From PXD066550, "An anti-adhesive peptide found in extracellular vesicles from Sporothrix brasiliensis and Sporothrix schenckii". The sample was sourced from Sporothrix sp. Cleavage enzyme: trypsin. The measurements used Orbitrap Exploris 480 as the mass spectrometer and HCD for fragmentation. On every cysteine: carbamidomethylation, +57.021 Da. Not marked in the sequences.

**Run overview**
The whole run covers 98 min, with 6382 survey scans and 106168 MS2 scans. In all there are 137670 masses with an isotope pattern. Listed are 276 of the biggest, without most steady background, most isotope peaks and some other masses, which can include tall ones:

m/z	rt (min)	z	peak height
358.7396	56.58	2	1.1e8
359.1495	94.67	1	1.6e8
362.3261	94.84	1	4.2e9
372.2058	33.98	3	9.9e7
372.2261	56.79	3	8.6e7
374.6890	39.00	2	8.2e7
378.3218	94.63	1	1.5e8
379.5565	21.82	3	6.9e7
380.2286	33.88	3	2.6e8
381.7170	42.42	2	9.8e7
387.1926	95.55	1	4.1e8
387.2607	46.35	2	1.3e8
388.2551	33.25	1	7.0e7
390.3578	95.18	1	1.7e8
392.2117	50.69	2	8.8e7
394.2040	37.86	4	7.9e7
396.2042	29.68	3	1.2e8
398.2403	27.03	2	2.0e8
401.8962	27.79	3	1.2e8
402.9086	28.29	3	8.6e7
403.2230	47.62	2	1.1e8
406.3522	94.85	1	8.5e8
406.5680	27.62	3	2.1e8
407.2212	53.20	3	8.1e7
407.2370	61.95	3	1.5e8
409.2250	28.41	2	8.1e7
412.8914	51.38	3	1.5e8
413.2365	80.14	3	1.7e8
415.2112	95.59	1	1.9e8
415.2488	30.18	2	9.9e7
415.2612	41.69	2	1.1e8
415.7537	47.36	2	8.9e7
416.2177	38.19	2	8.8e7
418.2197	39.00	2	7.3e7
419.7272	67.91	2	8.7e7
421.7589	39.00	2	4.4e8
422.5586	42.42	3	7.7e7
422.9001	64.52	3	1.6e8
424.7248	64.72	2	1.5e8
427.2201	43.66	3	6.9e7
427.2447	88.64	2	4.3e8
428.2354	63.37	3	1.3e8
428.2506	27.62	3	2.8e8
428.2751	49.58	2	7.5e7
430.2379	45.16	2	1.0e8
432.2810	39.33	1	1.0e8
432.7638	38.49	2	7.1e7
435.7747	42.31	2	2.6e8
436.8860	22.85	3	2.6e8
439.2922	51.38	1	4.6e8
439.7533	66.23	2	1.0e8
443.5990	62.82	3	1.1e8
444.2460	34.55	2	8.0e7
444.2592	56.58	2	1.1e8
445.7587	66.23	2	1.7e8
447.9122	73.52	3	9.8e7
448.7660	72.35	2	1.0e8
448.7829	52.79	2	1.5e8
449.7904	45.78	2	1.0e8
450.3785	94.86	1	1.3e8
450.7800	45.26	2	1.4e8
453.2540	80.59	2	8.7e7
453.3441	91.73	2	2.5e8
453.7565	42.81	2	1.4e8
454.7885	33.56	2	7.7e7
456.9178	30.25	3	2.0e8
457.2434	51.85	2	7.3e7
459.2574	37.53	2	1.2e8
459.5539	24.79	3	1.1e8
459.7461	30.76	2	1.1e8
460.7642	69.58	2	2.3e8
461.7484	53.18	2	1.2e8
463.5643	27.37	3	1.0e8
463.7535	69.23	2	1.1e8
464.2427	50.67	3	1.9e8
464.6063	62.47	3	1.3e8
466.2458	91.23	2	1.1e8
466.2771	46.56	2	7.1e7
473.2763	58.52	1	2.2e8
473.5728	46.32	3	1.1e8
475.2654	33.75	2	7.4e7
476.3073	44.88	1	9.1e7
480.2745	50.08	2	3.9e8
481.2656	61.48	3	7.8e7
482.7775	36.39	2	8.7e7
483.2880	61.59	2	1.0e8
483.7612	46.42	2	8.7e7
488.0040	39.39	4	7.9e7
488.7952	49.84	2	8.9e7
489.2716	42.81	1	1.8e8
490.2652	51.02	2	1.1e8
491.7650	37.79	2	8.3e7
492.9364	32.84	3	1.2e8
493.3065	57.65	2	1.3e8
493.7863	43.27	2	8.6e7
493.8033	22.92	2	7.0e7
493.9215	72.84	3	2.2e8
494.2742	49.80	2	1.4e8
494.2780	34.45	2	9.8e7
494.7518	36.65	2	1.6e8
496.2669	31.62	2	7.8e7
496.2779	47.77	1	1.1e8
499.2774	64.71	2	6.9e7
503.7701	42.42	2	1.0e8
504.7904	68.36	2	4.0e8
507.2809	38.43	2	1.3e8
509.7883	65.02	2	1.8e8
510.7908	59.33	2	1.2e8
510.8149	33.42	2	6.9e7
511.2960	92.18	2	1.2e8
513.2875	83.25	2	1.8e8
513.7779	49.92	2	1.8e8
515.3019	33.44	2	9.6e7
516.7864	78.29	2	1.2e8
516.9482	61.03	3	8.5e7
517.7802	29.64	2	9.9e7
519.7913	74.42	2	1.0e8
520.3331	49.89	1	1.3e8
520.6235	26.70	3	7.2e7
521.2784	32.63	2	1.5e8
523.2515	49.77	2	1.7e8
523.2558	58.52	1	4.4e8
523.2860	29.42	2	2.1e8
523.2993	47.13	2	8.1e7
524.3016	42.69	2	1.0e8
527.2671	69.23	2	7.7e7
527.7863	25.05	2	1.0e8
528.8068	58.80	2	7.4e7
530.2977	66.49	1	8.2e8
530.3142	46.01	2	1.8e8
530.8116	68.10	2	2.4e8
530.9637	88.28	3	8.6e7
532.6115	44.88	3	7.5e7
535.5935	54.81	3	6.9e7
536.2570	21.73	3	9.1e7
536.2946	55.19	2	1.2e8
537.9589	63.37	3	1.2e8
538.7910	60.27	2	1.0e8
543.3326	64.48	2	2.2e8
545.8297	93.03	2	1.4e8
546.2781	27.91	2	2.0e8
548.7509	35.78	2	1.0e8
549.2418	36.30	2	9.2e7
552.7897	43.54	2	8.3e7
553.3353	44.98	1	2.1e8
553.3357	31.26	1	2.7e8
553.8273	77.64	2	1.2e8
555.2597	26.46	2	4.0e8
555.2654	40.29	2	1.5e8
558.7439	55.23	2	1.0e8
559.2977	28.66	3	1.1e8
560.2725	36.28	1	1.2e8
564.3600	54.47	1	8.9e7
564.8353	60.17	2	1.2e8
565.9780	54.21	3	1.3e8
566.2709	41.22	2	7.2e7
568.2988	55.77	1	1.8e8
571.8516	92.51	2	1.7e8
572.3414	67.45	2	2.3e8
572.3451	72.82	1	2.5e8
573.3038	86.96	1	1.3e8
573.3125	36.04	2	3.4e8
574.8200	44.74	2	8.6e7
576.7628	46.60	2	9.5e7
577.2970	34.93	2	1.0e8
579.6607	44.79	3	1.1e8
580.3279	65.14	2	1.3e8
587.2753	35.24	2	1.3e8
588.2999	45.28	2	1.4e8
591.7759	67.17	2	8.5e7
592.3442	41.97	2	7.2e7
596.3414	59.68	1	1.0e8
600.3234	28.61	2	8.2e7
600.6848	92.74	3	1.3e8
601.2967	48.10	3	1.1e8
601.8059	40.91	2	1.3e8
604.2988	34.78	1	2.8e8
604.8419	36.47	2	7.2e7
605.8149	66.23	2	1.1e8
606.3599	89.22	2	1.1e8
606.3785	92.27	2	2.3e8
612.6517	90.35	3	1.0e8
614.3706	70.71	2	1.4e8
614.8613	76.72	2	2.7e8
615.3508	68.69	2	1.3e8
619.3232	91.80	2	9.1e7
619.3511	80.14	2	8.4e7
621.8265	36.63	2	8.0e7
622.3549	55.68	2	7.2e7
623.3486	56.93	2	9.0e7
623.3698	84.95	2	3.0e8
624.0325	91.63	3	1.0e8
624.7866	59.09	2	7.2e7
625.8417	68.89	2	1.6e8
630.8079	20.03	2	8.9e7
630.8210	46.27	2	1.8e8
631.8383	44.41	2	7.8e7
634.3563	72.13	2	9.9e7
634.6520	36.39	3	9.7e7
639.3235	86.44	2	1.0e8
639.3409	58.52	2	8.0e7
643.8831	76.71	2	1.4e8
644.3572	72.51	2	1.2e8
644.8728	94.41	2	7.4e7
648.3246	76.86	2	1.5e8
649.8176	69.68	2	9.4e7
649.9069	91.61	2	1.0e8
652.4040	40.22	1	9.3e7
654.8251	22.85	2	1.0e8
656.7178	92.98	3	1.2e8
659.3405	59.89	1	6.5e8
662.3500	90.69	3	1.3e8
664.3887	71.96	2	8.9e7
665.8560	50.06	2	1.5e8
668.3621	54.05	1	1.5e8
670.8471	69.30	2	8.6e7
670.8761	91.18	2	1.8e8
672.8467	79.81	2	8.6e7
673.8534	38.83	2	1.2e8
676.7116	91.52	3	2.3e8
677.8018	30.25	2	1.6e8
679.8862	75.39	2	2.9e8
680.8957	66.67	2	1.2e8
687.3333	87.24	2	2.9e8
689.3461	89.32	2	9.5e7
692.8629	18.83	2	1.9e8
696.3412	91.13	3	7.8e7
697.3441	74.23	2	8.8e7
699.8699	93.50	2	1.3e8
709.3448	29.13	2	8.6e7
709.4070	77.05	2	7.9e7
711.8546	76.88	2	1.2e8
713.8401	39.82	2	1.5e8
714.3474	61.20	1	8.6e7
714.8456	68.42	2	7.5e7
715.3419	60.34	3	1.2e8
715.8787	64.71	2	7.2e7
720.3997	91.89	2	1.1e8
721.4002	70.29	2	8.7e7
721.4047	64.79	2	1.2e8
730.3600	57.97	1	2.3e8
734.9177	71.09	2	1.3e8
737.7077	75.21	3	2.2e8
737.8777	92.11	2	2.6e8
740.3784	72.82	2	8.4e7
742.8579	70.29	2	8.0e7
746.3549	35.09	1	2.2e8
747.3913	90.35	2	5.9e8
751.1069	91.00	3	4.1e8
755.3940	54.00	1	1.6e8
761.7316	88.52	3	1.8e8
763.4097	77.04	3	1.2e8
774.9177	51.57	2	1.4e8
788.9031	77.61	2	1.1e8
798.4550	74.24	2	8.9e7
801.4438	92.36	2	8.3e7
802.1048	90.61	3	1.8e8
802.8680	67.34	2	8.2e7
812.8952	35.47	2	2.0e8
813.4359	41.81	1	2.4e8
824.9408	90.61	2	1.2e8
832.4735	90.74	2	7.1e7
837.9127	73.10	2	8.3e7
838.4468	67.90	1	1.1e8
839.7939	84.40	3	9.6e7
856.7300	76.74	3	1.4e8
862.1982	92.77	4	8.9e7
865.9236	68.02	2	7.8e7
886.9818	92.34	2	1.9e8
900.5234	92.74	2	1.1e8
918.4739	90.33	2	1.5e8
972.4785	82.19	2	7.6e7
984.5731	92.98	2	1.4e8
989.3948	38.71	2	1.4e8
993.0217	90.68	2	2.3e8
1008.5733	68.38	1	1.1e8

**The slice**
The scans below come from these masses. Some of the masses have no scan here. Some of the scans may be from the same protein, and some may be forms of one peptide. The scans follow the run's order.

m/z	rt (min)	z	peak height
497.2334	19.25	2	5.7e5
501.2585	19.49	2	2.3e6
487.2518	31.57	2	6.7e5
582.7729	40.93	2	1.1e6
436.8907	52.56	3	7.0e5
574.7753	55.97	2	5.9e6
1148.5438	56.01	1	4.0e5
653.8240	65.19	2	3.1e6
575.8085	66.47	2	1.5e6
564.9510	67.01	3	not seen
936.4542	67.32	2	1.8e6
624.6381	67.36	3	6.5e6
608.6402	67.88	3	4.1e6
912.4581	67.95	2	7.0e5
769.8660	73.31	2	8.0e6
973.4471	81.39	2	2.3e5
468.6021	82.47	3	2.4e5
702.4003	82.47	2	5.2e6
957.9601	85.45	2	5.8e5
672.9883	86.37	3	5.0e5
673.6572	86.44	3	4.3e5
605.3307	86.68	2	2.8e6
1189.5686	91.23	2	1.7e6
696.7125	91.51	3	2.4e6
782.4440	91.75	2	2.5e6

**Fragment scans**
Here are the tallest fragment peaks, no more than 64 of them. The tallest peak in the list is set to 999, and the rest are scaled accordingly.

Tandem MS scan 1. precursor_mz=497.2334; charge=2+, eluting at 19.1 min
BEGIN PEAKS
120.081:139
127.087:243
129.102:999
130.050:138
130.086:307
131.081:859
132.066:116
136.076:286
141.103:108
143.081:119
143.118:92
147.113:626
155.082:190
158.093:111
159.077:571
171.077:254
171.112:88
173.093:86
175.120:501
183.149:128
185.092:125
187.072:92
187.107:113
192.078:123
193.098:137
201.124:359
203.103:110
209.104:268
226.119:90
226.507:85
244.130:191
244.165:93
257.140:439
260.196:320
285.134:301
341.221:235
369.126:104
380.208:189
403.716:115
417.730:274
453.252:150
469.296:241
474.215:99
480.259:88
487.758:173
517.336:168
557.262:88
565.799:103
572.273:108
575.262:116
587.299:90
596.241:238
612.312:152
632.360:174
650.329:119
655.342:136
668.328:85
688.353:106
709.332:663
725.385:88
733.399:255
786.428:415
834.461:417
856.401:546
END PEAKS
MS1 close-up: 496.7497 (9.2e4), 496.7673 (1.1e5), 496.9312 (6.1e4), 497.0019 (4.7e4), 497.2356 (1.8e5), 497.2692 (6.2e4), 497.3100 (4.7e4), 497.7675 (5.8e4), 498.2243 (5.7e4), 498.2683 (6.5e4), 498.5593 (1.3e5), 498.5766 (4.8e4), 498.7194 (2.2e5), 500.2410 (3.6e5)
First choice: HFLSSCSR (0.95)
Source protein: Trehalose-6-phosphate synthase (TPS1, A0ABP0B3X5, Sporothrix eucalyptigena)
Matched peaks:
| m/z | ion |
|---|---|
| 709.332 | y6 |
| 856.401 | y7 |
| 175.120 | y1 |
| 257.140 | a2 |
| 285.134 | b2 |
| 596.241 | y5 |
| 380.208 | b3-H2O |
| 120.081 | immonium F |
| 158.093 | y1-NH3 |
| 572.273 | b5 |

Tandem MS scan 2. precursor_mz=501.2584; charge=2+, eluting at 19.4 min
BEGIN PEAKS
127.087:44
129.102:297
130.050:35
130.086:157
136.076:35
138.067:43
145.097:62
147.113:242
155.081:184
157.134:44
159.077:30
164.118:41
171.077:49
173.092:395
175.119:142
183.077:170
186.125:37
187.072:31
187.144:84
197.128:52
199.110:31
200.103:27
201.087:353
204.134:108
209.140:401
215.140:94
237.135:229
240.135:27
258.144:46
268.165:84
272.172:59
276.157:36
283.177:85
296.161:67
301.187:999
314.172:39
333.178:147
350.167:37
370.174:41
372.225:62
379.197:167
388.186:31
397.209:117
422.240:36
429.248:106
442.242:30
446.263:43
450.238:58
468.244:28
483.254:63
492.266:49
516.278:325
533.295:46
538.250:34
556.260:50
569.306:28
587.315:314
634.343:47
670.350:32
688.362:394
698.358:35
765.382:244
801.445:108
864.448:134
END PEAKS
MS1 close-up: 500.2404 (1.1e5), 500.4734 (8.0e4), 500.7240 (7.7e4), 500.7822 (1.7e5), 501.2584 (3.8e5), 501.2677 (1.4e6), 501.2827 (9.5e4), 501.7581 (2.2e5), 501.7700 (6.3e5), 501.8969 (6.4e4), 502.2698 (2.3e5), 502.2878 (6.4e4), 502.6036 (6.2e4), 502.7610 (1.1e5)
First choice: HVMTSIGEK (0.99)
Source protein: Calmodulin (CMD1, A0ABP0AYM8, Sporothrix eucalyptigena)
Matched peaks:
| m/z | ion |
|---|---|
| 209.140 | a2 |
| 129.102 | y1-H2O |
| 765.382 | y7 |
| 147.113 | y1 |
| 237.135 | b2 |
| 130.086 | y1-NH3 |
| 333.178 | y3 |
| 864.448 | y8 |
| 556.260 | b5 |
| 634.343 | y6 |
| 533.295 | y5 |
| 258.144 | y2-H2O |
| 446.263 | y4 |
| 350.167 | b3-H2O |
| 276.157 | y2 |
| 538.250 | b5-H2O |

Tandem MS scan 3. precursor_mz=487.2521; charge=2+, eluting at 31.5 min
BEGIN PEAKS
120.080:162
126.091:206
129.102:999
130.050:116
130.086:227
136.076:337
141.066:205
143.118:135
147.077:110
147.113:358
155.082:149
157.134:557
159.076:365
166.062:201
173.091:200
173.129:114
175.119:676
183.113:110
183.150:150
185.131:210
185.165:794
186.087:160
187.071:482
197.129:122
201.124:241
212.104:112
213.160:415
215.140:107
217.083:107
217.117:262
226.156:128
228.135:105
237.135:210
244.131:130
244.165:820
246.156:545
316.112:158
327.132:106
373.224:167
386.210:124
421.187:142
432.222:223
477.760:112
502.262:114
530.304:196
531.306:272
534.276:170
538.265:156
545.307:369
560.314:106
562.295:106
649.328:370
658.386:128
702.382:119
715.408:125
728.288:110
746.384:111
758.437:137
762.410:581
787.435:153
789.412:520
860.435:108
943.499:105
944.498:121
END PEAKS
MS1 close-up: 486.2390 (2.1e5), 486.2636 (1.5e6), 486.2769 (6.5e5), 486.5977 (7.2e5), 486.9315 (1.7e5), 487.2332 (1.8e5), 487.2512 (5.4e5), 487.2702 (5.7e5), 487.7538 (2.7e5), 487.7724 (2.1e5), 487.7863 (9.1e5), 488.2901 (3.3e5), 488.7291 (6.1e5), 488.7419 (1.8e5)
First choice: LDEAIADAR (0.70)
Source protein: DnaJ sub C member 8 (spf31, A0ABP0AQB3, Sporothrix eucalyptigena), if the peptide is right
Matched peaks:
| m/z | ion |
|---|---|
| 175.119 | y1 |
| 246.156 | y2 |
| 545.307 | y5 |
| 201.124 | a2 |
| 432.222 | y4 |

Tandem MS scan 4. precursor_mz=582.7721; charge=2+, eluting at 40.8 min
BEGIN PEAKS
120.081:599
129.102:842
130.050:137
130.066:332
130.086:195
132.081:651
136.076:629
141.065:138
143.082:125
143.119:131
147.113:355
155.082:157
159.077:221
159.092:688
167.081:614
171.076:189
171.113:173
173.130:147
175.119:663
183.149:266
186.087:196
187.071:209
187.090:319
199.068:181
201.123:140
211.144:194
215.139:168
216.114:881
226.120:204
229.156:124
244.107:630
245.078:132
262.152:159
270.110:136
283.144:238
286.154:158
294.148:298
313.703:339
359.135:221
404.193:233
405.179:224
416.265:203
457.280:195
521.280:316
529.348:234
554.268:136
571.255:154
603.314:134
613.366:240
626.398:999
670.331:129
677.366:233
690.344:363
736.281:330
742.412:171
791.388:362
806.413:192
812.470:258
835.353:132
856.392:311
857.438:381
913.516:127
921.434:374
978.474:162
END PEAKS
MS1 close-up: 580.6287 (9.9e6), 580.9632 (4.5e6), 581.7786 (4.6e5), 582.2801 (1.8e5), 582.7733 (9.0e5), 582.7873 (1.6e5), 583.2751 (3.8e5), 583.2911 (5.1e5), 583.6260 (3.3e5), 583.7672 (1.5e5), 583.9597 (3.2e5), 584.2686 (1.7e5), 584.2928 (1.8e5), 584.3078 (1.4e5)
First choice: GWDEGVVQM[+15.9949]K (0.99)
Source protein: peptidylprolyl isomerase (FKR3, A0ABP0DD74, Sporothrix epigloea)
Matched peaks:
| m/z | ion |
|---|---|
| 216.114 | a2 |
| 129.102 | y1-H2O |
| 159.092 | immonium W |
| 244.107 | b2 |
| 857.438 | y8-CH4SO |
| 921.434 | y8 |
| 147.113 | y1 |
| 521.280 | y4 |
| 294.148 | y2 |
| 613.366 | y6-CH4SO |
| 404.193 | y3-H2O |
| 677.366 | y6 |
| 405.179 | y3-NH3 |
| 359.135 | b3 |
| 457.280 | y4-CH4SO |
| 130.086 | y1-NH3 |
| 806.413 | y7 |
| 742.412 | y7-CH4SO |
| 554.268 | y9++ |
| 603.314 | y5-NH3 |

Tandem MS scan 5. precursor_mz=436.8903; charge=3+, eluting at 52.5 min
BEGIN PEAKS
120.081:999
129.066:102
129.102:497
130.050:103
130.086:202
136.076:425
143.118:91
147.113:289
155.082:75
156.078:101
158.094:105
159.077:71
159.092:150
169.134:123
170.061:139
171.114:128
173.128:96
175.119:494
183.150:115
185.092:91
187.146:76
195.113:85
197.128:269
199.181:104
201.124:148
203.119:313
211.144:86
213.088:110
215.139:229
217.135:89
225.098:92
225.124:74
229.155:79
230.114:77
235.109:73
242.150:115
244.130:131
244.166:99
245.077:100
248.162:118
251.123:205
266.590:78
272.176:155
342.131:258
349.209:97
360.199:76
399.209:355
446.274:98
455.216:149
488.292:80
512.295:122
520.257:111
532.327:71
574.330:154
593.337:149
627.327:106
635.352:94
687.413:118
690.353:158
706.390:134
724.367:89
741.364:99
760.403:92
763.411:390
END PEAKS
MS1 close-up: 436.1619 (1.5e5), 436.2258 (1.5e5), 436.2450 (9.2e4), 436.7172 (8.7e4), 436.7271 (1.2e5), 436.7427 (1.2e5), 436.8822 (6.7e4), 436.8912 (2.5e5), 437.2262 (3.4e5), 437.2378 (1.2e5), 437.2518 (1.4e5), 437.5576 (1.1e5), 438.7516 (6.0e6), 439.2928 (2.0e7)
First choice: PDEILNDISHR (0.99)
Source protein: Galactose-1-phosphate uridylyltransferase (GAL7, A0ABP0CA12, Sporothrix eucalyptigena)
Matched peaks:
| m/z | ion |
|---|---|
| 175.119 | y1 |
| 399.209 | y3 |
| 342.131 | b3 |
| 455.216 | b4 |
| 512.295 | y4 |
| 213.088 | b2 |
| 627.327 | y5 |
| 158.094 | y1-NH3 |
| 741.364 | y6 |
| 185.092 | a2 |

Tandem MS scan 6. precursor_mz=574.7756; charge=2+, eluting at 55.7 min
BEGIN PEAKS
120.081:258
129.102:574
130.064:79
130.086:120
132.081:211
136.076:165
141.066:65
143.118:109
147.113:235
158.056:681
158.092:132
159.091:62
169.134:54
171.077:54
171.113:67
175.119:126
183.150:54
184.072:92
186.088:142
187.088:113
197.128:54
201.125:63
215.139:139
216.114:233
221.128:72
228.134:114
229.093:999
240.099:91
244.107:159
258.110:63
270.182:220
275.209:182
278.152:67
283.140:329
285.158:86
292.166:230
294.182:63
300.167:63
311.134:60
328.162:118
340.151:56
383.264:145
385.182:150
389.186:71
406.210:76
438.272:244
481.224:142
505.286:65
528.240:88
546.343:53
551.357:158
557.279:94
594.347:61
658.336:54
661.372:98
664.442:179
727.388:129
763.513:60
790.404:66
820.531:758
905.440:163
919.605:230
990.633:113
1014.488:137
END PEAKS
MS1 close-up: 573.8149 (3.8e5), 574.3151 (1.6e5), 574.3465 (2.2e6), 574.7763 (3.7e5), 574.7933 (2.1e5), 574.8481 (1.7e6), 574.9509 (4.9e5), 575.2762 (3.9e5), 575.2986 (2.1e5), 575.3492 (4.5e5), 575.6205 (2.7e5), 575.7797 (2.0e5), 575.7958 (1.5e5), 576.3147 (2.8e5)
Relative to scan 4, the neutral mass is about 15.99 Da lighter. Recurring here: scan 4's b2 and y1. Moved by the same mass: scan 4's y2 to 278.152, y4 to 505.286, y6 to 661.372, y7 to 790.404, y8 to 905.440.
First choice: GWDEGVVQMK (0.90)
Source protein: peptidylprolyl isomerase (FKR3, A0ABP0DD74, Sporothrix epigloea)
Matched peaks:
| m/z | ion |
|---|---|
| 129.102 | y1-H2O |
| 147.113 | y1 |
| 216.114 | a2 |
| 905.440 | y8 |
| 244.107 | b2 |
| 130.086 | y1-NH3 |
| 661.372 | y6 |
| 406.210 | y3 |
| 389.186 | y3-NH3 |
| 278.152 | y2 |
| 790.404 | y7 |
| 505.286 | y4 |
| 159.091 | immonium W |

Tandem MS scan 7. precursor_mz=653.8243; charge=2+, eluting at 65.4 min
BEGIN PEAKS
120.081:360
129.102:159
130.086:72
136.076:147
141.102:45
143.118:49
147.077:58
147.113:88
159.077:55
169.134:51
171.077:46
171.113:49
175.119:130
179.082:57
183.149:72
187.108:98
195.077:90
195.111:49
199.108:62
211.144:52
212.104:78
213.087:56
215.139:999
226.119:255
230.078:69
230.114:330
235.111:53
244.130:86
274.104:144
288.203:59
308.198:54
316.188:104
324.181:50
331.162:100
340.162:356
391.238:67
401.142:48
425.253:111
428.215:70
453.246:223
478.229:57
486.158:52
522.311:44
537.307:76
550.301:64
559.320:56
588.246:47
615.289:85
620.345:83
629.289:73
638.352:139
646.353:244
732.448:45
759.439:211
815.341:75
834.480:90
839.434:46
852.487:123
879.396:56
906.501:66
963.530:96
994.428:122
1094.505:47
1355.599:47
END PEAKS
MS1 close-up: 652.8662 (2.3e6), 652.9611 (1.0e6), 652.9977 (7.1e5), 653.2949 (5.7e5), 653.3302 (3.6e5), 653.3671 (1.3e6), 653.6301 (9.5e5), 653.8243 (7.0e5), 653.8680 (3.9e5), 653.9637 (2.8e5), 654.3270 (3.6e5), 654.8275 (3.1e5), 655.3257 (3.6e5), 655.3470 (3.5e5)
First choice: DNNGFISAAELR (0.99)
Source protein: Calmodulin (CMD1, A0ABP0AYM8, Sporothrix eucalyptigena)
Matched peaks:
| m/z | ion |
|---|---|
| 120.081 | immonium F |
| 646.353 | y6 |
| 759.439 | y7 |
| 175.119 | y1 |
| 963.530 | y9 |
| 230.078 | b2 |
| 906.501 | y8 |
| 288.203 | y2 |
| 559.320 | y5 |
| 401.142 | b4 |

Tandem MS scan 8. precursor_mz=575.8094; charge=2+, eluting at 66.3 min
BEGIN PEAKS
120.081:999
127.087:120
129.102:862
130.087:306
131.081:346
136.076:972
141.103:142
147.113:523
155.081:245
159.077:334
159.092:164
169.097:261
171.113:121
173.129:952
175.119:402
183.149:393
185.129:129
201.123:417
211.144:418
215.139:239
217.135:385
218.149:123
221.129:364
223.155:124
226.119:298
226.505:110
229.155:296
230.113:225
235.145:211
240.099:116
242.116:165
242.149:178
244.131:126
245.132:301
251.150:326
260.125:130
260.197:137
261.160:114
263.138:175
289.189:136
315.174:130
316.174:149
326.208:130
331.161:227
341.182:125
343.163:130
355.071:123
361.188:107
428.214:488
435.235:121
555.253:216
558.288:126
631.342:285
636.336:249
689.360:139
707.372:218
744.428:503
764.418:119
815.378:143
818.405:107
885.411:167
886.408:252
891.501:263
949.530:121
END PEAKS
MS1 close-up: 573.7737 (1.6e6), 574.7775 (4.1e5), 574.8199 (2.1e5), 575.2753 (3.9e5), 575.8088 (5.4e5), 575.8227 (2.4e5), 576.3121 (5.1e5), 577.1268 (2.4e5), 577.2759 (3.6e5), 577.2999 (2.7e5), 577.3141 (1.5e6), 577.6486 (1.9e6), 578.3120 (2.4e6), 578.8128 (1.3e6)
First choice: SATFLDNLAAK (0.99)
Source protein: J domain-containing protein (SEUCBS140593_001742, A0ABP0B0V2, Sporothrix eucalyptigena)
Matched peaks:
| m/z | ion |
|---|---|
| 120.081 | immonium F |
| 129.102 | y1-H2O |
| 147.113 | y1 |
| 744.428 | y7 |
| 201.123 | y2-NH3 |
| 131.081 | a2 |
| 159.077 | b2 |
| 130.087 | y1-NH3 |
| 631.342 | y6 |
| 891.501 | y8 |
| 242.116 | b3-H2O |
| 316.174 | y6++ |
| 289.189 | y3 |
| 343.163 | internal LDN |
| 260.125 | b3 |
| 218.149 | y2 |

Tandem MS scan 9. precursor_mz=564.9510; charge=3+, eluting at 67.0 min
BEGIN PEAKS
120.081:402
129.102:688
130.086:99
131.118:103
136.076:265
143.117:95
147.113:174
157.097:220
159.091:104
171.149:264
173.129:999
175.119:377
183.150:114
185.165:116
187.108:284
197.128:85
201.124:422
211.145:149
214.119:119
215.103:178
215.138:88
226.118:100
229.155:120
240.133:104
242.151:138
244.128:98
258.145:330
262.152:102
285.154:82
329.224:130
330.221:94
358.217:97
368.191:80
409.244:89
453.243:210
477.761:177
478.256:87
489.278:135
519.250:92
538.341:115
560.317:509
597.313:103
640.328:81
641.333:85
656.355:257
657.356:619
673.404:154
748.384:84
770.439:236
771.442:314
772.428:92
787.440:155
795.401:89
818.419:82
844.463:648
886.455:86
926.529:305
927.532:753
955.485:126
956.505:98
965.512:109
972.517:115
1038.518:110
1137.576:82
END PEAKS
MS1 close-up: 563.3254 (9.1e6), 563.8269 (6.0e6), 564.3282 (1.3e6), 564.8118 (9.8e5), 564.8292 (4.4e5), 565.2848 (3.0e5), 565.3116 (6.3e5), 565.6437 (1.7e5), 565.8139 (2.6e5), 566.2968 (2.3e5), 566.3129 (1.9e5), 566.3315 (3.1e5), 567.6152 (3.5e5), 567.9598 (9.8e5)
First choice: DGIVDVEFDDDKVVK (0.90)
Source protein: Proteasome subunit beta (PRE1, A0ABP0BGX1, Sporothrix eucalyptigena)
Matched peaks:
| m/z | ion |
|---|---|
| 173.129 | y3++ |
| 129.102 | y1-H2O |
| 120.081 | immonium F |
| 258.145 | a3 |
| 147.113 | y1 |
| 229.155 | y2-NH3 |
| 965.512 | y8 |
| 597.313 | y10++ |
| 130.086 | y1-NH3 |
| 818.419 | y7 |

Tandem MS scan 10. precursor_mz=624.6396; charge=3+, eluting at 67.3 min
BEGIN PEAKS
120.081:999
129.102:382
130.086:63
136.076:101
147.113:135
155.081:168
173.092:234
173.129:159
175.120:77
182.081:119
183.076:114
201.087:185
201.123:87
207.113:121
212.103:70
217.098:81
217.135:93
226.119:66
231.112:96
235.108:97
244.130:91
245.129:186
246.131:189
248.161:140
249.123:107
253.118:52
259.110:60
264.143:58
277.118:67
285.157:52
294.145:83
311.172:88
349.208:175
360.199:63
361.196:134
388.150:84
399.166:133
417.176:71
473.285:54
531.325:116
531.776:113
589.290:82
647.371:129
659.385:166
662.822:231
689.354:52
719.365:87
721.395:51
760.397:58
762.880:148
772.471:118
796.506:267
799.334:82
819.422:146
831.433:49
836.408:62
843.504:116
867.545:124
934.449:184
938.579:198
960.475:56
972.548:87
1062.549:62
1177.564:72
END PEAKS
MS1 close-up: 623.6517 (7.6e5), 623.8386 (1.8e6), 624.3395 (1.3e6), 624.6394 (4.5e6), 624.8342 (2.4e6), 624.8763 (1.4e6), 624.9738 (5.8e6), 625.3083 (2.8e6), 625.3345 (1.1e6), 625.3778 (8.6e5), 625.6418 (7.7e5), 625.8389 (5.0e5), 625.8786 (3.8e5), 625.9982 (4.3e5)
First choice: EAFSLFDKDGDGQITTK (0.99)
Source protein: Calmodulin (CMD1, A0ABP0AYM8, Sporothrix eucalyptigena)
Matched peaks:
| m/z | ion |
|---|---|
| 120.081 | immonium F |
| 129.102 | y1-H2O |
| 173.092 | a2 |
| 662.822 | y12++ |
| 201.087 | b2 |
| 934.449 | y9 |
| 349.208 | y3 |
| 173.129 | internal SL-CO |
| 762.880 | y14++ |
| 819.422 | y8 |
| 248.161 | y2 |
| 147.113 | y1 |
| 647.371 | y6 |
| 207.113 | internal FS-CO |
| 183.076 | b2-H2O |
| 531.776 | y10++ |
| 235.108 | internal FS |
| 244.130 | internal DK |
| 201.123 | internal SL |
| 719.365 | y13++ |
| 589.290 | y11++ |
| 217.098 | internal FS-H2O |
| 1177.564 | y11 |
| 417.176 | b4-H2O |
| 130.086 | y1-NH3 |
| 836.408 | y15++ |
| 1062.549 | y10 |

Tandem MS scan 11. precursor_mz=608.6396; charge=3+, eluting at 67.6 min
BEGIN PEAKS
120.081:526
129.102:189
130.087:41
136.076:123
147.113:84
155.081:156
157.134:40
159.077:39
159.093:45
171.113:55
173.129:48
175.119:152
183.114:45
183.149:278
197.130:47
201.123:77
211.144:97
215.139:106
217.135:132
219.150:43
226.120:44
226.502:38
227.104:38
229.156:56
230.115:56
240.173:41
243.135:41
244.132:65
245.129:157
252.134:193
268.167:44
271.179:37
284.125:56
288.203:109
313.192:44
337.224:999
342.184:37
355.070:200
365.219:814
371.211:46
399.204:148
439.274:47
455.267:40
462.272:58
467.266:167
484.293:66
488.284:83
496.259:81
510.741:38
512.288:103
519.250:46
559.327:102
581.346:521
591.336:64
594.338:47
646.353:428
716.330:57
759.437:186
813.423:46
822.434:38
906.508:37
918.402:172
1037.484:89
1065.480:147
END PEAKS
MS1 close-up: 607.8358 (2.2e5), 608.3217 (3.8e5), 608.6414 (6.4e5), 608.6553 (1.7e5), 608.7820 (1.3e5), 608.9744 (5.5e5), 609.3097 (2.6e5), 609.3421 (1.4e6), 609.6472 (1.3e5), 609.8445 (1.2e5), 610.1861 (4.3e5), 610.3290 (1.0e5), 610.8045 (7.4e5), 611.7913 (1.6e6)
Against scan 7, the neutral mass is about 517.26 Da heavier. Shared peaks include that scan's y1, y2, y5, y6, y7 and y8. Shifted by that mass: that scan's b4 to 918.402 (b8 here).
First choice: VFDRDNNGFISAAELR (0.90)
Source protein: Calmodulin (CMD1, A0ABP0AYM8, Sporothrix eucalyptigena)
Matched peaks:
| m/z | ion |
|---|---|
| 120.081 | immonium F |
| 646.353 | y6 |
| 759.437 | y7 |
| 918.402 | b8 |
| 175.119 | y1 |
| 1065.480 | b9 |
| 288.203 | y2 |
| 559.327 | y5 |
| 1037.484 | a9 |
| 488.284 | y4 |
| 230.115 | internal SAA |
| 219.150 | a2 |
| 271.179 | y2-NH3 |
| 906.508 | y8 |

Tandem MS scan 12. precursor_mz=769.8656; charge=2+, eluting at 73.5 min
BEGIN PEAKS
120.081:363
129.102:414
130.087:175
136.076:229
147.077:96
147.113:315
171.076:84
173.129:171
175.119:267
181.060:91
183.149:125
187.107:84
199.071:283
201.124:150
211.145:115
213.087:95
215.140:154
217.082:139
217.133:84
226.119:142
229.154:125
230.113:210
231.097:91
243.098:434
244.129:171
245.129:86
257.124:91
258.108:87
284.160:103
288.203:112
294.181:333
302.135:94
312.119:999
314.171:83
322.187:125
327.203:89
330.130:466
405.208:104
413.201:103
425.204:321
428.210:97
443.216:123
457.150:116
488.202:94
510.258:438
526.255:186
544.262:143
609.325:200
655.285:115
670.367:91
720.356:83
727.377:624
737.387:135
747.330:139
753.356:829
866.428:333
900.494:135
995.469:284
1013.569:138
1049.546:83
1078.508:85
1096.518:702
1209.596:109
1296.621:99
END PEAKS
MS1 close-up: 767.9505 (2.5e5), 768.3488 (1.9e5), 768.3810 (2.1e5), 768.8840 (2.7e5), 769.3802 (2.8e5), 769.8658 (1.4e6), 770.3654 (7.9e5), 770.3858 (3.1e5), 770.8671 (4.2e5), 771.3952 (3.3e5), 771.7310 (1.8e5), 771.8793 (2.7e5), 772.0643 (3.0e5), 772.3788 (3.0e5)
First choice: [+42.0106]-AESLTEEQVSEFK (0.99)
Source protein: Calmodulin (CMD1, A0ABP0AYM8, Sporothrix eucalyptigena)
Matched peaks:
| m/z | ion |
|---|---|
| 312.119 | b3-H2O |
| 1096.518 | y9 |
| 330.130 | b3 |
| 510.258 | y4 |
| 243.098 | b2 |
| 129.102 | y1-H2O |
| 120.081 | immonium F |
| 866.428 | y7 |
| 294.181 | y2 |
| 425.204 | b4-H2O |
| 147.113 | y1 |
| 995.469 | y8 |
| 199.071 | internal ES-H2O |
| 230.113 | internal EQ-CO |
| 609.325 | y5 |
| 526.255 | b5-H2O |
| 130.087 | y1-NH3 |
| 173.129 | internal SL-CO |
| 215.140 | internal LT |
| 201.124 | internal SL |
| 544.262 | b5 |
| 217.082 | internal ES |
| 737.387 | y6 |
| 443.216 | b4 |
| 1209.596 | y10 |
| 213.087 | internal TE-H2O |
| 302.135 | a3 |
| 488.202 | internal TEEQ |
| 231.097 | internal TE |
| 258.108 | internal EQ |
| 1078.508 | y9-H2O |
| 187.107 | internal VS |
| 720.356 | y6-NH3 |

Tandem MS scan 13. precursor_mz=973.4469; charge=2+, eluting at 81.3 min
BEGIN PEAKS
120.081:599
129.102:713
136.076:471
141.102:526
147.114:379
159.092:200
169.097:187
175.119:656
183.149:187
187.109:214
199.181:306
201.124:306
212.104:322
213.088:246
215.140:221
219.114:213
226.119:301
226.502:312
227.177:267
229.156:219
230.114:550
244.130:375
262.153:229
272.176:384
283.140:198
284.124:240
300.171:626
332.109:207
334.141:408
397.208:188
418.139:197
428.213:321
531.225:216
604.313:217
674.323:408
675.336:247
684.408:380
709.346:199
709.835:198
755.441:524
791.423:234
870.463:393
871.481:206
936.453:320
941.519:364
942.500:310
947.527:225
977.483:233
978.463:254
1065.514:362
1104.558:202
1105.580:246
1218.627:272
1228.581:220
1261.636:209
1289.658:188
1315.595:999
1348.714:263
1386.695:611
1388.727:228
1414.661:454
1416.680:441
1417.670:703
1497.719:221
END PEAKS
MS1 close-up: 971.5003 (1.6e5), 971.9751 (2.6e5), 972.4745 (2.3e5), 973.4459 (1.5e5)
First choice: DGMNLVSYEYVAAQNDR selected as M+1 (0.99)
Source protein: Trehalose-6-phosphate synthase (TPS1, A0ABP0B3X5, Sporothrix eucalyptigena)
Matched peaks:
| m/z | ion |
|---|---|
| 1315.595 | y11 |
| 175.119 | y1 |
| 136.076 | immonium Y |
| 1414.661 | y12 |
| 674.323 | y6 |
| 1065.514 | y9 |
| 936.453 | y8 |
| 1228.581 | y10 |
| 531.225 | b5 |
| 418.139 | b4 |

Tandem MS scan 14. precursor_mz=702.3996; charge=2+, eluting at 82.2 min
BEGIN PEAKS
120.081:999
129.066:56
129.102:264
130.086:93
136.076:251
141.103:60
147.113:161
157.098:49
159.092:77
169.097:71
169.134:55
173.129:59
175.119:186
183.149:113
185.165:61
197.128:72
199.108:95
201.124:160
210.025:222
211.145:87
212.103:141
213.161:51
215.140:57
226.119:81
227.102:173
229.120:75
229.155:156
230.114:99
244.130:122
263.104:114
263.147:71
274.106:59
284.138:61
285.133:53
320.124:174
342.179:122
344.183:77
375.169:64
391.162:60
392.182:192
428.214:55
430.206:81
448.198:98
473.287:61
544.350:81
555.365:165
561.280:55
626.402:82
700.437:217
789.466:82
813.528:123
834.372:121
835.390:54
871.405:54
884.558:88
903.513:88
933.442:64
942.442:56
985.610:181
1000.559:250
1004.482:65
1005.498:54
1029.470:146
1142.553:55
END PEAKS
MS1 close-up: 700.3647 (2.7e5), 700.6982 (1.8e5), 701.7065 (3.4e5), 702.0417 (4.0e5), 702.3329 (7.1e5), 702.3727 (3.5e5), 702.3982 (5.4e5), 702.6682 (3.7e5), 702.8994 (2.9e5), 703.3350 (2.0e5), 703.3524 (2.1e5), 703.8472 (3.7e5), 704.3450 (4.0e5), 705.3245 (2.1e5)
First choice: GDFVTAIGVGQVIK (0.99)
Source protein: peptidylprolyl isomerase (FKR3, A0ABP0DD74, Sporothrix epigloea)
Matched peaks:
| m/z | ion |
|---|---|
| 120.081 | immonium F |
| 129.102 | y1-H2O |
| 700.437 | y7 |
| 985.610 | y10 |
| 320.124 | b3 |
| 147.113 | y1 |
| 813.528 | y8 |
| 342.179 | internal GVGQ |
| 130.086 | y1-NH3 |
| 884.558 | y9 |
| 544.350 | y5 |

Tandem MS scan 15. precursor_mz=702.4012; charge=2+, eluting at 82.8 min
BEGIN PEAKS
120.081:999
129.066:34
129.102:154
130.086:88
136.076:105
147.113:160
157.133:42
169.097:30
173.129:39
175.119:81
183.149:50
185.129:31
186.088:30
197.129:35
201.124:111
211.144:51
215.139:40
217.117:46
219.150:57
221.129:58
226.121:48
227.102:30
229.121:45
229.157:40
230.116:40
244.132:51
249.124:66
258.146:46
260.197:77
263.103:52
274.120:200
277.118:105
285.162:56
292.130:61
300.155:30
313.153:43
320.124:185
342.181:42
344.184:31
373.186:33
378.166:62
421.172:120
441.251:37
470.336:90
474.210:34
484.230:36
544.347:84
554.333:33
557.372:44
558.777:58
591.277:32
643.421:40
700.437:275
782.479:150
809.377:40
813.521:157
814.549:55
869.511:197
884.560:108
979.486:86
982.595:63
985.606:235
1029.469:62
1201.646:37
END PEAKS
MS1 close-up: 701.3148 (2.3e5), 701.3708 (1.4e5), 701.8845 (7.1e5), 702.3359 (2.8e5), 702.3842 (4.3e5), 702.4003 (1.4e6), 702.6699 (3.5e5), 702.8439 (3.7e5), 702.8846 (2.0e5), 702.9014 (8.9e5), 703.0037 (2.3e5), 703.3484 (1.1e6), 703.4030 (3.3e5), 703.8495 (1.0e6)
The same precursor as scan 14. Shared peaks include that scan's b3, y1, y5, y7, y8, y9 and y10.
First choice: GDFVTAIGVGQVIK (0.99)
Source protein: peptidylprolyl isomerase (FKR3, A0ABP0DD74, Sporothrix epigloea)
Matched peaks:
| m/z | ion |
|---|---|
| 120.081 | immonium F |
| 700.437 | y7 |
| 985.606 | y10 |
| 320.124 | b3 |
| 147.113 | y1 |
| 813.521 | y8 |
| 129.102 | y1-H2O |
| 201.124 | internal VT |
| 884.560 | y9 |
| 130.086 | y1-NH3 |
| 544.347 | y5 |
| 260.197 | y2 |
| 292.130 | a3 |
| 263.103 | internal DF |
| 157.133 | internal AI-CO |
| 342.181 | internal GVGQ |
| 643.421 | y6 |
| 173.129 | internal VT-CO |
| 591.277 | b6 |
| 185.129 | internal AI |
| 186.088 | internal GQ |

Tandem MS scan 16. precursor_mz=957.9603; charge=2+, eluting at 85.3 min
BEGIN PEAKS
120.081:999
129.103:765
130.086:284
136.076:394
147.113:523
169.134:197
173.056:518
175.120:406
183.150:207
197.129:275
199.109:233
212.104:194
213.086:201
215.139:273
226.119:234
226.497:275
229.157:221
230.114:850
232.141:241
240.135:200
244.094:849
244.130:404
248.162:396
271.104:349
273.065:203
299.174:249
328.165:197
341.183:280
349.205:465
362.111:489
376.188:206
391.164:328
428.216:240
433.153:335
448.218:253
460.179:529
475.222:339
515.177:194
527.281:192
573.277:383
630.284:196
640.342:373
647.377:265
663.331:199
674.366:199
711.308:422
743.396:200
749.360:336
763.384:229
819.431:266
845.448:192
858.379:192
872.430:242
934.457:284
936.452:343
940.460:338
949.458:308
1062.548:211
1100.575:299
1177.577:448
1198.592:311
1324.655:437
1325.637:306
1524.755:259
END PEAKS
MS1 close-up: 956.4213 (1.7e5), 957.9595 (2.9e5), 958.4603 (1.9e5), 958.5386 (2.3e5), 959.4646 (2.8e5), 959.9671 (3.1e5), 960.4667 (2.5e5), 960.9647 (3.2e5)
Compared with scan 10, the neutral mass is about 43.01 Da heavier. Shared peaks include that scan's y1, y2, y3, y6, y8, y9, y10 and y11. Shifted by that mass: scan 10's b2 to 244.094.
First choice: [+43.0058]-EAFSLFDKDGDGQITTK (0.90)
Source protein: Calmodulin (CMD1, A0ABP0AYM8, Sporothrix eucalyptigena)
Matched peaks:
| m/z | ion |
|---|---|
| 120.081 | immonium F |
| 244.094 | b2 |
| 129.103 | y1-H2O |
| 460.179 | b4-H2O |
| 147.113 | y1 |
| 173.056 | b1 |
| 349.205 | y3 |
| 1177.577 | y11 |
| 1324.655 | y12 |
| 248.162 | y2 |
| 573.277 | b5-H2O |
| 391.164 | b3 |
| 949.458 | precursor-NH3++ |
| 934.457 | y9 |
| 130.086 | y1-NH3 |
| 819.431 | y8 |
| 647.377 | y6 |
| 1524.755 | y14 |
| 299.174 | internal GQI |
| 1062.548 | y10 |
| 376.188 | internal LFD |

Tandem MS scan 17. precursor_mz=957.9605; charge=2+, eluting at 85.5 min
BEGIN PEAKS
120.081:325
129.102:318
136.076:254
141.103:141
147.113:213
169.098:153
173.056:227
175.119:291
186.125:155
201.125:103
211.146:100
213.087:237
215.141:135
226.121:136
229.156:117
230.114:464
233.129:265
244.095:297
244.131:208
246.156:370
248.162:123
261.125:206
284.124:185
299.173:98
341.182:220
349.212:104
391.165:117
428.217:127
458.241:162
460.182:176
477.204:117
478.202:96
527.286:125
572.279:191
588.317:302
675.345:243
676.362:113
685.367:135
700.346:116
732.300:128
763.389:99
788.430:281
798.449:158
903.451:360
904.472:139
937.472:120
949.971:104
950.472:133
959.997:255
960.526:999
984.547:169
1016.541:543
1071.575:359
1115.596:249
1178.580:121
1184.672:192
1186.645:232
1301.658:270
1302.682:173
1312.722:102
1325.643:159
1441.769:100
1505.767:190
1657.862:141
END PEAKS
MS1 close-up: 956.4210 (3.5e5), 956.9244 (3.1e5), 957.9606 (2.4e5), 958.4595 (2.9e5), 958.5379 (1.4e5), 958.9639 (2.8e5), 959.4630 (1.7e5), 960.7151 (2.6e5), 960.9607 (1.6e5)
First choice: [+43.0058]-EAFSLFDKDGDGQITTK (0.40)
Source protein: Calmodulin (CMD1, A0ABP0AYM8, Sporothrix eucalyptigena), if the peptide is right
Matched peaks:
| m/z | ion |
|---|---|
| 120.081 | immonium F |
| 129.102 | y1-H2O |
| 244.095 | b2 |
| 173.056 | b1 |
| 147.113 | y1 |
| 460.182 | b4-H2O |
| 248.162 | y2 |
| 391.165 | b3 |
| 349.212 | y3 |
| 478.202 | b4 |

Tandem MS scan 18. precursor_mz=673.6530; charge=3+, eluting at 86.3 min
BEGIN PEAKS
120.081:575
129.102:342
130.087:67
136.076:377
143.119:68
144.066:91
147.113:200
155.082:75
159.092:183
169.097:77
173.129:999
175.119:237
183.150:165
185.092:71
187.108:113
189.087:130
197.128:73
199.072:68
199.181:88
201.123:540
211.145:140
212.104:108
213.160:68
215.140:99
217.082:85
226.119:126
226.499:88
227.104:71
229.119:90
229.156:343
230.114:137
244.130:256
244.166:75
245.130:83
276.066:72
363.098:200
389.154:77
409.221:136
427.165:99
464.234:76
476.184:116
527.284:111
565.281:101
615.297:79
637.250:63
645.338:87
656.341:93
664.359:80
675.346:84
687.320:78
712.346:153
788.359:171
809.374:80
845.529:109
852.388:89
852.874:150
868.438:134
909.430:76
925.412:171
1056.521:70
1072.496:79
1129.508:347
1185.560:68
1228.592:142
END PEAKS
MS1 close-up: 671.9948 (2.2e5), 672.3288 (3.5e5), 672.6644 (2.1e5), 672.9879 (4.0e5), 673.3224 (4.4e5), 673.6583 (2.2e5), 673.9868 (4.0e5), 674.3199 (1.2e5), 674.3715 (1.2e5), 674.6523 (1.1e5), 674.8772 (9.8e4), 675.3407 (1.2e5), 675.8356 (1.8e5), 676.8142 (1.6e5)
First choice: SLLSCDLVGFHTYDYAR selected as M+2 (0.90)
Source protein: Trehalose-6-phosphate synthase (TPS1, A0ABP0B3X5, Sporothrix eucalyptigena)
Matched peaks:
| m/z | ion |
|---|---|
| 173.129 | a2 |
| 120.081 | immonium F |
| 201.123 | b2 |
| 136.076 | immonium Y |
| 1129.508 | y9 |
| 175.119 | y1 |
| 363.098 | internal SCD |
| 788.359 | y6 |
| 925.412 | y7 |
| 1228.592 | y10 |
| 409.221 | y3 |
| 476.184 | internal LSCD |
| 229.119 | internal DL |
| 852.388 | y14++ |
| 615.297 | b11++ |
| 1072.496 | y8 |
| 687.320 | y5 |
| 276.066 | internal CD |
| 213.160 | internal LV |

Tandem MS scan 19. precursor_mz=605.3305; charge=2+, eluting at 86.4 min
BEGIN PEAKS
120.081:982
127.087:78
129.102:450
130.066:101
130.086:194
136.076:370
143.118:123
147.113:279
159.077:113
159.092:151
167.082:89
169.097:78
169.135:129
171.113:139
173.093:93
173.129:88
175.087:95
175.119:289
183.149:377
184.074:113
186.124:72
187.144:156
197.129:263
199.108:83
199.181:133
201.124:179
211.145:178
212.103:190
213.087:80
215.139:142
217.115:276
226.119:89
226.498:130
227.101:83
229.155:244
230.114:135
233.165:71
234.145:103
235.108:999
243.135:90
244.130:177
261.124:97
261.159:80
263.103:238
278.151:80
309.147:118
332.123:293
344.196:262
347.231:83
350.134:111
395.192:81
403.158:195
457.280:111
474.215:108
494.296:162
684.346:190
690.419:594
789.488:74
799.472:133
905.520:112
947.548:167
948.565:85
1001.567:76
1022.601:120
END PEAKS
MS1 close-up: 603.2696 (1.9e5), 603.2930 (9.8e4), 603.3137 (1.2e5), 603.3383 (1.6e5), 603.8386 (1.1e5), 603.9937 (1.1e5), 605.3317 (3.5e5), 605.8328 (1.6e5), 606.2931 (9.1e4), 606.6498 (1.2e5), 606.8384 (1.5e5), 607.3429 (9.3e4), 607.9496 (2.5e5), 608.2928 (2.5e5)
First choice: DFSAVPVFLSK (0.99)
Source protein: Trehalose-6-phosphate synthase (TPS1, A0ABP0B3X5, Sporothrix eucalyptigena)
Matched peaks:
| m/z | ion |
|---|---|
| 235.108 | a2 |
| 120.081 | immonium F |
| 690.419 | y6 |
| 129.102 | y1-H2O |
| 332.123 | b3-H2O |
| 147.113 | y1 |
| 217.115 | y2-NH3 |
| 197.129 | internal VP |
| 344.196 | internal PVF |
| 263.103 | b2 |
| 403.158 | b4-H2O |
| 130.086 | y1-NH3 |
| 201.124 | internal LS |
| 947.548 | y9 |
| 494.296 | y4 |
| 171.113 | internal AV |
| 169.135 | internal VP-CO |
| 143.118 | internal AV-CO |
| 159.077 | internal SA |
| 350.134 | b3 |
| 457.280 | internal PVFL |
| 234.145 | y2 |
| 173.129 | internal LS-CO |
| 347.231 | y3 |
| 261.159 | internal FL |
| 789.488 | y7 |
| 233.165 | internal FL-CO |

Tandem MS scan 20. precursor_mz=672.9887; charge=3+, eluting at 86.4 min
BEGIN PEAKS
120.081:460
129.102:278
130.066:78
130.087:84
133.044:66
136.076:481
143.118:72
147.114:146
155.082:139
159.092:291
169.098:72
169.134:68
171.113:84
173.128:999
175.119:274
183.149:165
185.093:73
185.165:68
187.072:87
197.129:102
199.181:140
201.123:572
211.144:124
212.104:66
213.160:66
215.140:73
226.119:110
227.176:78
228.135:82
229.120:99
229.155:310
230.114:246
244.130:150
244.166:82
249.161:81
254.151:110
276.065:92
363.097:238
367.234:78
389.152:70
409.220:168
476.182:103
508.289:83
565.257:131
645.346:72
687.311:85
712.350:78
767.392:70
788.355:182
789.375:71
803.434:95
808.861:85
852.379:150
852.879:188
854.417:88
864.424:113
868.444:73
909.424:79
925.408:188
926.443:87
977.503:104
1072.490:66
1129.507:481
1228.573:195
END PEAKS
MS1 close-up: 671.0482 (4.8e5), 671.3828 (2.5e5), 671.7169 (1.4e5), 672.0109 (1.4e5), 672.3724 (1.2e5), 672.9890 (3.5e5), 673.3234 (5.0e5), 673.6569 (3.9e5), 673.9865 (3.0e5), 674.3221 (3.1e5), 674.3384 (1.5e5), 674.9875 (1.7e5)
First choice: SLLSCDLVGFHTYDYAR (0.99)
Source protein: Trehalose-6-phosphate synthase (TPS1, A0ABP0B3X5, Sporothrix eucalyptigena)
Matched peaks:
| m/z | ion |
|---|---|
| 173.128 | a2 |
| 201.123 | b2 |
| 136.076 | immonium Y |
| 1129.507 | y9 |
| 120.081 | immonium F |
| 175.119 | y1 |
| 363.097 | internal SCD |
| 1228.573 | y10 |
| 925.408 | y7 |
| 852.879 | y14++ isotope |
| 788.355 | y6 |
| 409.220 | y3 |
| 852.379 | y14++ |
| 199.181 | internal LL-CO |
| 565.257 | y9++ |
| 476.182 | internal LSCD |
| 229.120 | internal DL |
| 276.065 | internal CD |
| 808.861 | y13++ |
| 687.311 | y5 |
| 227.176 | internal LL |
| 789.375 | b7 |
| 389.152 | internal CDL |
| 185.165 | internal LV-CO |
| 133.044 | immonium C(cam) |
| 213.160 | internal LV |
| 1072.490 | y8 |

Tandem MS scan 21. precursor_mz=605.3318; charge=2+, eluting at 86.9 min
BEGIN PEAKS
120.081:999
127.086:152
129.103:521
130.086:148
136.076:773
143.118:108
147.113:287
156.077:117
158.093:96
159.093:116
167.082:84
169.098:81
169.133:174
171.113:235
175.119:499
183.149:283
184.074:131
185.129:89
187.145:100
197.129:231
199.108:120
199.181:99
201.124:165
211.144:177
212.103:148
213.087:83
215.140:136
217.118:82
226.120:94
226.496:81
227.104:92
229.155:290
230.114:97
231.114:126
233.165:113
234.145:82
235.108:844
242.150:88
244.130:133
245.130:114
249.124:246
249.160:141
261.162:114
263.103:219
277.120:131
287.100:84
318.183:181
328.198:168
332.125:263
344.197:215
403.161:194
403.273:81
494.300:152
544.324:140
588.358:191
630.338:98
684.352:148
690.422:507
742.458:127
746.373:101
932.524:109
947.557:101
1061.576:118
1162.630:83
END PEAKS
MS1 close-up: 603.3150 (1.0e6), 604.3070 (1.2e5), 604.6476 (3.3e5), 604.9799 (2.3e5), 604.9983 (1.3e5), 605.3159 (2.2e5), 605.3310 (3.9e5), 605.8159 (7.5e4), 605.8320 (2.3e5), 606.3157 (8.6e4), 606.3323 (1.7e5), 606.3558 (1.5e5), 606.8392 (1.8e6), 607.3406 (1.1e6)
Same precursor as scan 19. The peaks in common include scan 19's b2, y1, y2, y4, y6 and y9.
First choice: DFSAVPVFLSK (0.99)
Source protein: Trehalose-6-phosphate synthase (TPS1, A0ABP0B3X5, Sporothrix eucalyptigena)
Matched peaks:
| m/z | ion |
|---|---|
| 120.081 | immonium F |
| 235.108 | a2 |
| 129.103 | y1-H2O |
| 690.422 | y6 |
| 147.113 | y1 |
| 332.125 | b3-H2O |
| 263.103 | b2 |
| 344.197 | internal PVF |
| 403.161 | b4-H2O |
| 494.300 | y4 |
| 130.086 | y1-NH3 |
| 947.557 | y9 |
| 217.118 | y2-NH3 |
| 234.145 | y2 |

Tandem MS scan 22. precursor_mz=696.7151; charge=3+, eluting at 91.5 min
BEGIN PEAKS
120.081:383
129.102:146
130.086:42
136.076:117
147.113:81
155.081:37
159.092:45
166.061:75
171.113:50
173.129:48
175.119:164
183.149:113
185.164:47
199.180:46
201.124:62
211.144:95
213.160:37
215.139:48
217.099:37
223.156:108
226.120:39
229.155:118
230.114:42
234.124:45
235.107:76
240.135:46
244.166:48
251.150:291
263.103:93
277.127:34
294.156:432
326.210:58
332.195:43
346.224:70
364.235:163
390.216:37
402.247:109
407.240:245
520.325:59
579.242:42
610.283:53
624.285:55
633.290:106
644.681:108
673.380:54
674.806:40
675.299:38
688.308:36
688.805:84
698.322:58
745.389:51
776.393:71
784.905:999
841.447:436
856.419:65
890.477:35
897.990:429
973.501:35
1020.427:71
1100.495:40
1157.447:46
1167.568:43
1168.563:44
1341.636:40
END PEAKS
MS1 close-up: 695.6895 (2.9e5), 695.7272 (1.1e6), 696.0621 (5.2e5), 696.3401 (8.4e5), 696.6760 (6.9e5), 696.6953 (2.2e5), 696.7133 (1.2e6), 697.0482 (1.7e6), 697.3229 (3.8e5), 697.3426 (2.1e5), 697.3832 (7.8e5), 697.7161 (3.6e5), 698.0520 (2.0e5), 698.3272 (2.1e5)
First choice: [+43.0058]-IHLIPLLQAEEDRDQVR (0.35)
Source protein: NADH dehydrogenase [ubiquinone] 1 alpha subcomplex subunit 13 (SEUCBS140593_007999, A0ABP0CKN6, Sporothrix eucalyptigena), if the peptide is right
Matched peaks:
| m/z | ion |
|---|---|
| 784.905 | y13++ |
| 841.447 | y14++ |
| 294.156 | b2 |
| 897.990 | y15++ |
| 251.150 | internal HL |
| 407.240 | b3 |
| 175.119 | y1 |
| 364.235 | internal HLI |
| 129.102 | a1 |
| 183.149 | internal IP-CO |
| 402.247 | y3 |
| 644.681 | y16+++ |
| 223.156 | internal HL-CO |
| 211.144 | internal IP |
| 776.393 | y13-NH3++ |
| 520.325 | b4 |
| 673.380 | y5 |
| 1341.636 | y11-NH3 |
| 1100.495 | y9-NH3 |

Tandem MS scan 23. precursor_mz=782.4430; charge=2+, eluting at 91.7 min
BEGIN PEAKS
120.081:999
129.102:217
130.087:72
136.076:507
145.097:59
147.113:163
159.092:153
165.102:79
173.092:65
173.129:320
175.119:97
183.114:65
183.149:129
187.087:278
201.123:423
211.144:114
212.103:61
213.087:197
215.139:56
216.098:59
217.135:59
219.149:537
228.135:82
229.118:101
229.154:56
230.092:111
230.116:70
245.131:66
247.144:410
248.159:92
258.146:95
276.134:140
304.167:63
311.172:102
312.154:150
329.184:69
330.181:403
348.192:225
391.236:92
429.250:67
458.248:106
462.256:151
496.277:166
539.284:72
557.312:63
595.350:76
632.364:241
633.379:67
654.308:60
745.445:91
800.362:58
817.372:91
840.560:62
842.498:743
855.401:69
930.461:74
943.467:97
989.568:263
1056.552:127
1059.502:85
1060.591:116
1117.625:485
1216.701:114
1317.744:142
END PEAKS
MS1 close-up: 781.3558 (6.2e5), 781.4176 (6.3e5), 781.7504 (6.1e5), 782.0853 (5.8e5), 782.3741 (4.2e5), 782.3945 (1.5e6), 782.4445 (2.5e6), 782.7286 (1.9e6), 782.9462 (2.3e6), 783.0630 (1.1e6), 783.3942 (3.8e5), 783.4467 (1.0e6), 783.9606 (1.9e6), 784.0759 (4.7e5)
First choice: FVTVGAFPIGIDVTK (0.99)
Source protein: Trehalose-6-phosphate synthase (TPS1, A0ABP0B3X5, Sporothrix eucalyptigena)
Matched peaks:
| m/z | ion |
|---|---|
| 120.081 | immonium F |
| 842.498 | y8 |
| 219.149 | a2 |
| 1117.625 | y11 |
| 201.123 | internal VT |
| 247.144 | b2 |
| 330.181 | b3-H2O |
| 173.129 | internal VT-CO |
| 989.568 | y9 |
| 632.364 | y6 |
| 348.192 | b3 |
| 129.102 | y1-H2O |
| 496.277 | internal PIGID |
| 147.113 | y1 |
| 462.256 | y4 |
| 1317.744 | y13 |
| 276.134 | internal GAF |
| 183.149 | internal PI-CO |
| 211.144 | internal PI |
| 1216.701 | y12 |
| 258.146 | internal TVG |
| 248.159 | y2 |
| 745.445 | y7 |
| 228.135 | internal VGA |
| 595.350 | internal PIGIDV |
| 130.087 | y1-NH3 |
| 329.184 | internal TVGA |
| 429.250 | b4-H2O |
| 245.131 | internal FP |
| 183.114 | internal VT-H2O |
| 557.312 | b6-H2O |
| 217.135 | internal FP-CO |
Further peaks fit a co-eluting peptide: DIFQELYDTQYK (2+, m/z 781.87): b2 229.118, y4 539.284, y5 654.308, y6 817.372, y7 930.461, y8 1059.502

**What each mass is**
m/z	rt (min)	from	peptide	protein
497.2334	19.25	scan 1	HFLSSCSR	TPS1
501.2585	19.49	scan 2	HVMTSIGEK	CMD1
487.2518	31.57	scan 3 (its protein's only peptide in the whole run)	LDEAIADAR (uncertain)	spf31, if the peptide is right (rests on one peptide)
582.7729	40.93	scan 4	GWDEGVVQM[+15.9949]K	FKR3
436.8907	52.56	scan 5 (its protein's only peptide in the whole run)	PDEILNDISHR	GAL7 (rests on one peptide)
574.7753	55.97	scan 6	GWDEGVVQMK	FKR3
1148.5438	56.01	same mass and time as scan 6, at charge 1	GWDEGVVQMK	FKR3
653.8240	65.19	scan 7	DNNGFISAAELR	CMD1
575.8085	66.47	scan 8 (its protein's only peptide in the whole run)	SATFLDNLAAK	J domain-containing protein (A0ABP0B0V2) (rests on one peptide)
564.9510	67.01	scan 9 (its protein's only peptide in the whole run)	DGIVDVEFDDDKVVK	PRE1 (rests on one peptide)
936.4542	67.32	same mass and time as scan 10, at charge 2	EAFSLFDKDGDGQITTK	CMD1
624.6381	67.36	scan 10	EAFSLFDKDGDGQITTK	CMD1
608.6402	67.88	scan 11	VFDRDNNGFISAAELR	CMD1
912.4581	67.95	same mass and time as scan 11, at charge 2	VFDRDNNGFISAAELR	CMD1
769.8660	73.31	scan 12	[+42.0106]-AESLTEEQVSEFK	CMD1
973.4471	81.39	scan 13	DGMNLVSYEYVAAQNDR selected as M+1	TPS1
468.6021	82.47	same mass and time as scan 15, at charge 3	GDFVTAIGVGQVIK	FKR3
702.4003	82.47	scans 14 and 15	GDFVTAIGVGQVIK	FKR3
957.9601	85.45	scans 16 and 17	[+43.0058]-EAFSLFDKDGDGQITTK	CMD1
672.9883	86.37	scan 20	SLLSCDLVGFHTYDYAR	TPS1
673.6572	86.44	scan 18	SLLSCDLVGFHTYDYAR selected as M+2	TPS1
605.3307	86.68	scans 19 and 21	DFSAVPVFLSK	TPS1
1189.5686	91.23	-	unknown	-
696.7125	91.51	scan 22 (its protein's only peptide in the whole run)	[+43.0058]-IHLIPLLQAEEDRDQVR (only a guess)	NADH dehydrogenase [ubiquinone] 1 alpha subcomplex subunit 13 (A0ABP0CKN6), if the peptide is right (rests on one peptide)
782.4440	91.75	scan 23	FVTVGAFPIGIDVTK	TPS1

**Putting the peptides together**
- Scans 1, 13, 18, 19, 20, 21 and 23: 5 peptides of Trehalose-6-phosphate synthase (TPS1, A0ABP0B3X5, Sporothrix eucalyptigena). These scans cover residues 85-95, 207-231, 248-262 and 393-409 of its 489 residues.
- Scans 2, 7, 10, 11, 12 and 16: 5 peptides of Calmodulin (CMD1, A0ABP0AYM8, Sporothrix eucalyptigena). These scans cover residues 2-31 and 92-116 of its 149 residues. Scan 17 may belong here too.
- Scans 4, 6, 14 and 15: 2 peptides of peptidylprolyl isomerase (FKR3, A0ABP0DD74, Sporothrix epigloea). These scans cover residues 50-73 of its 113 residues.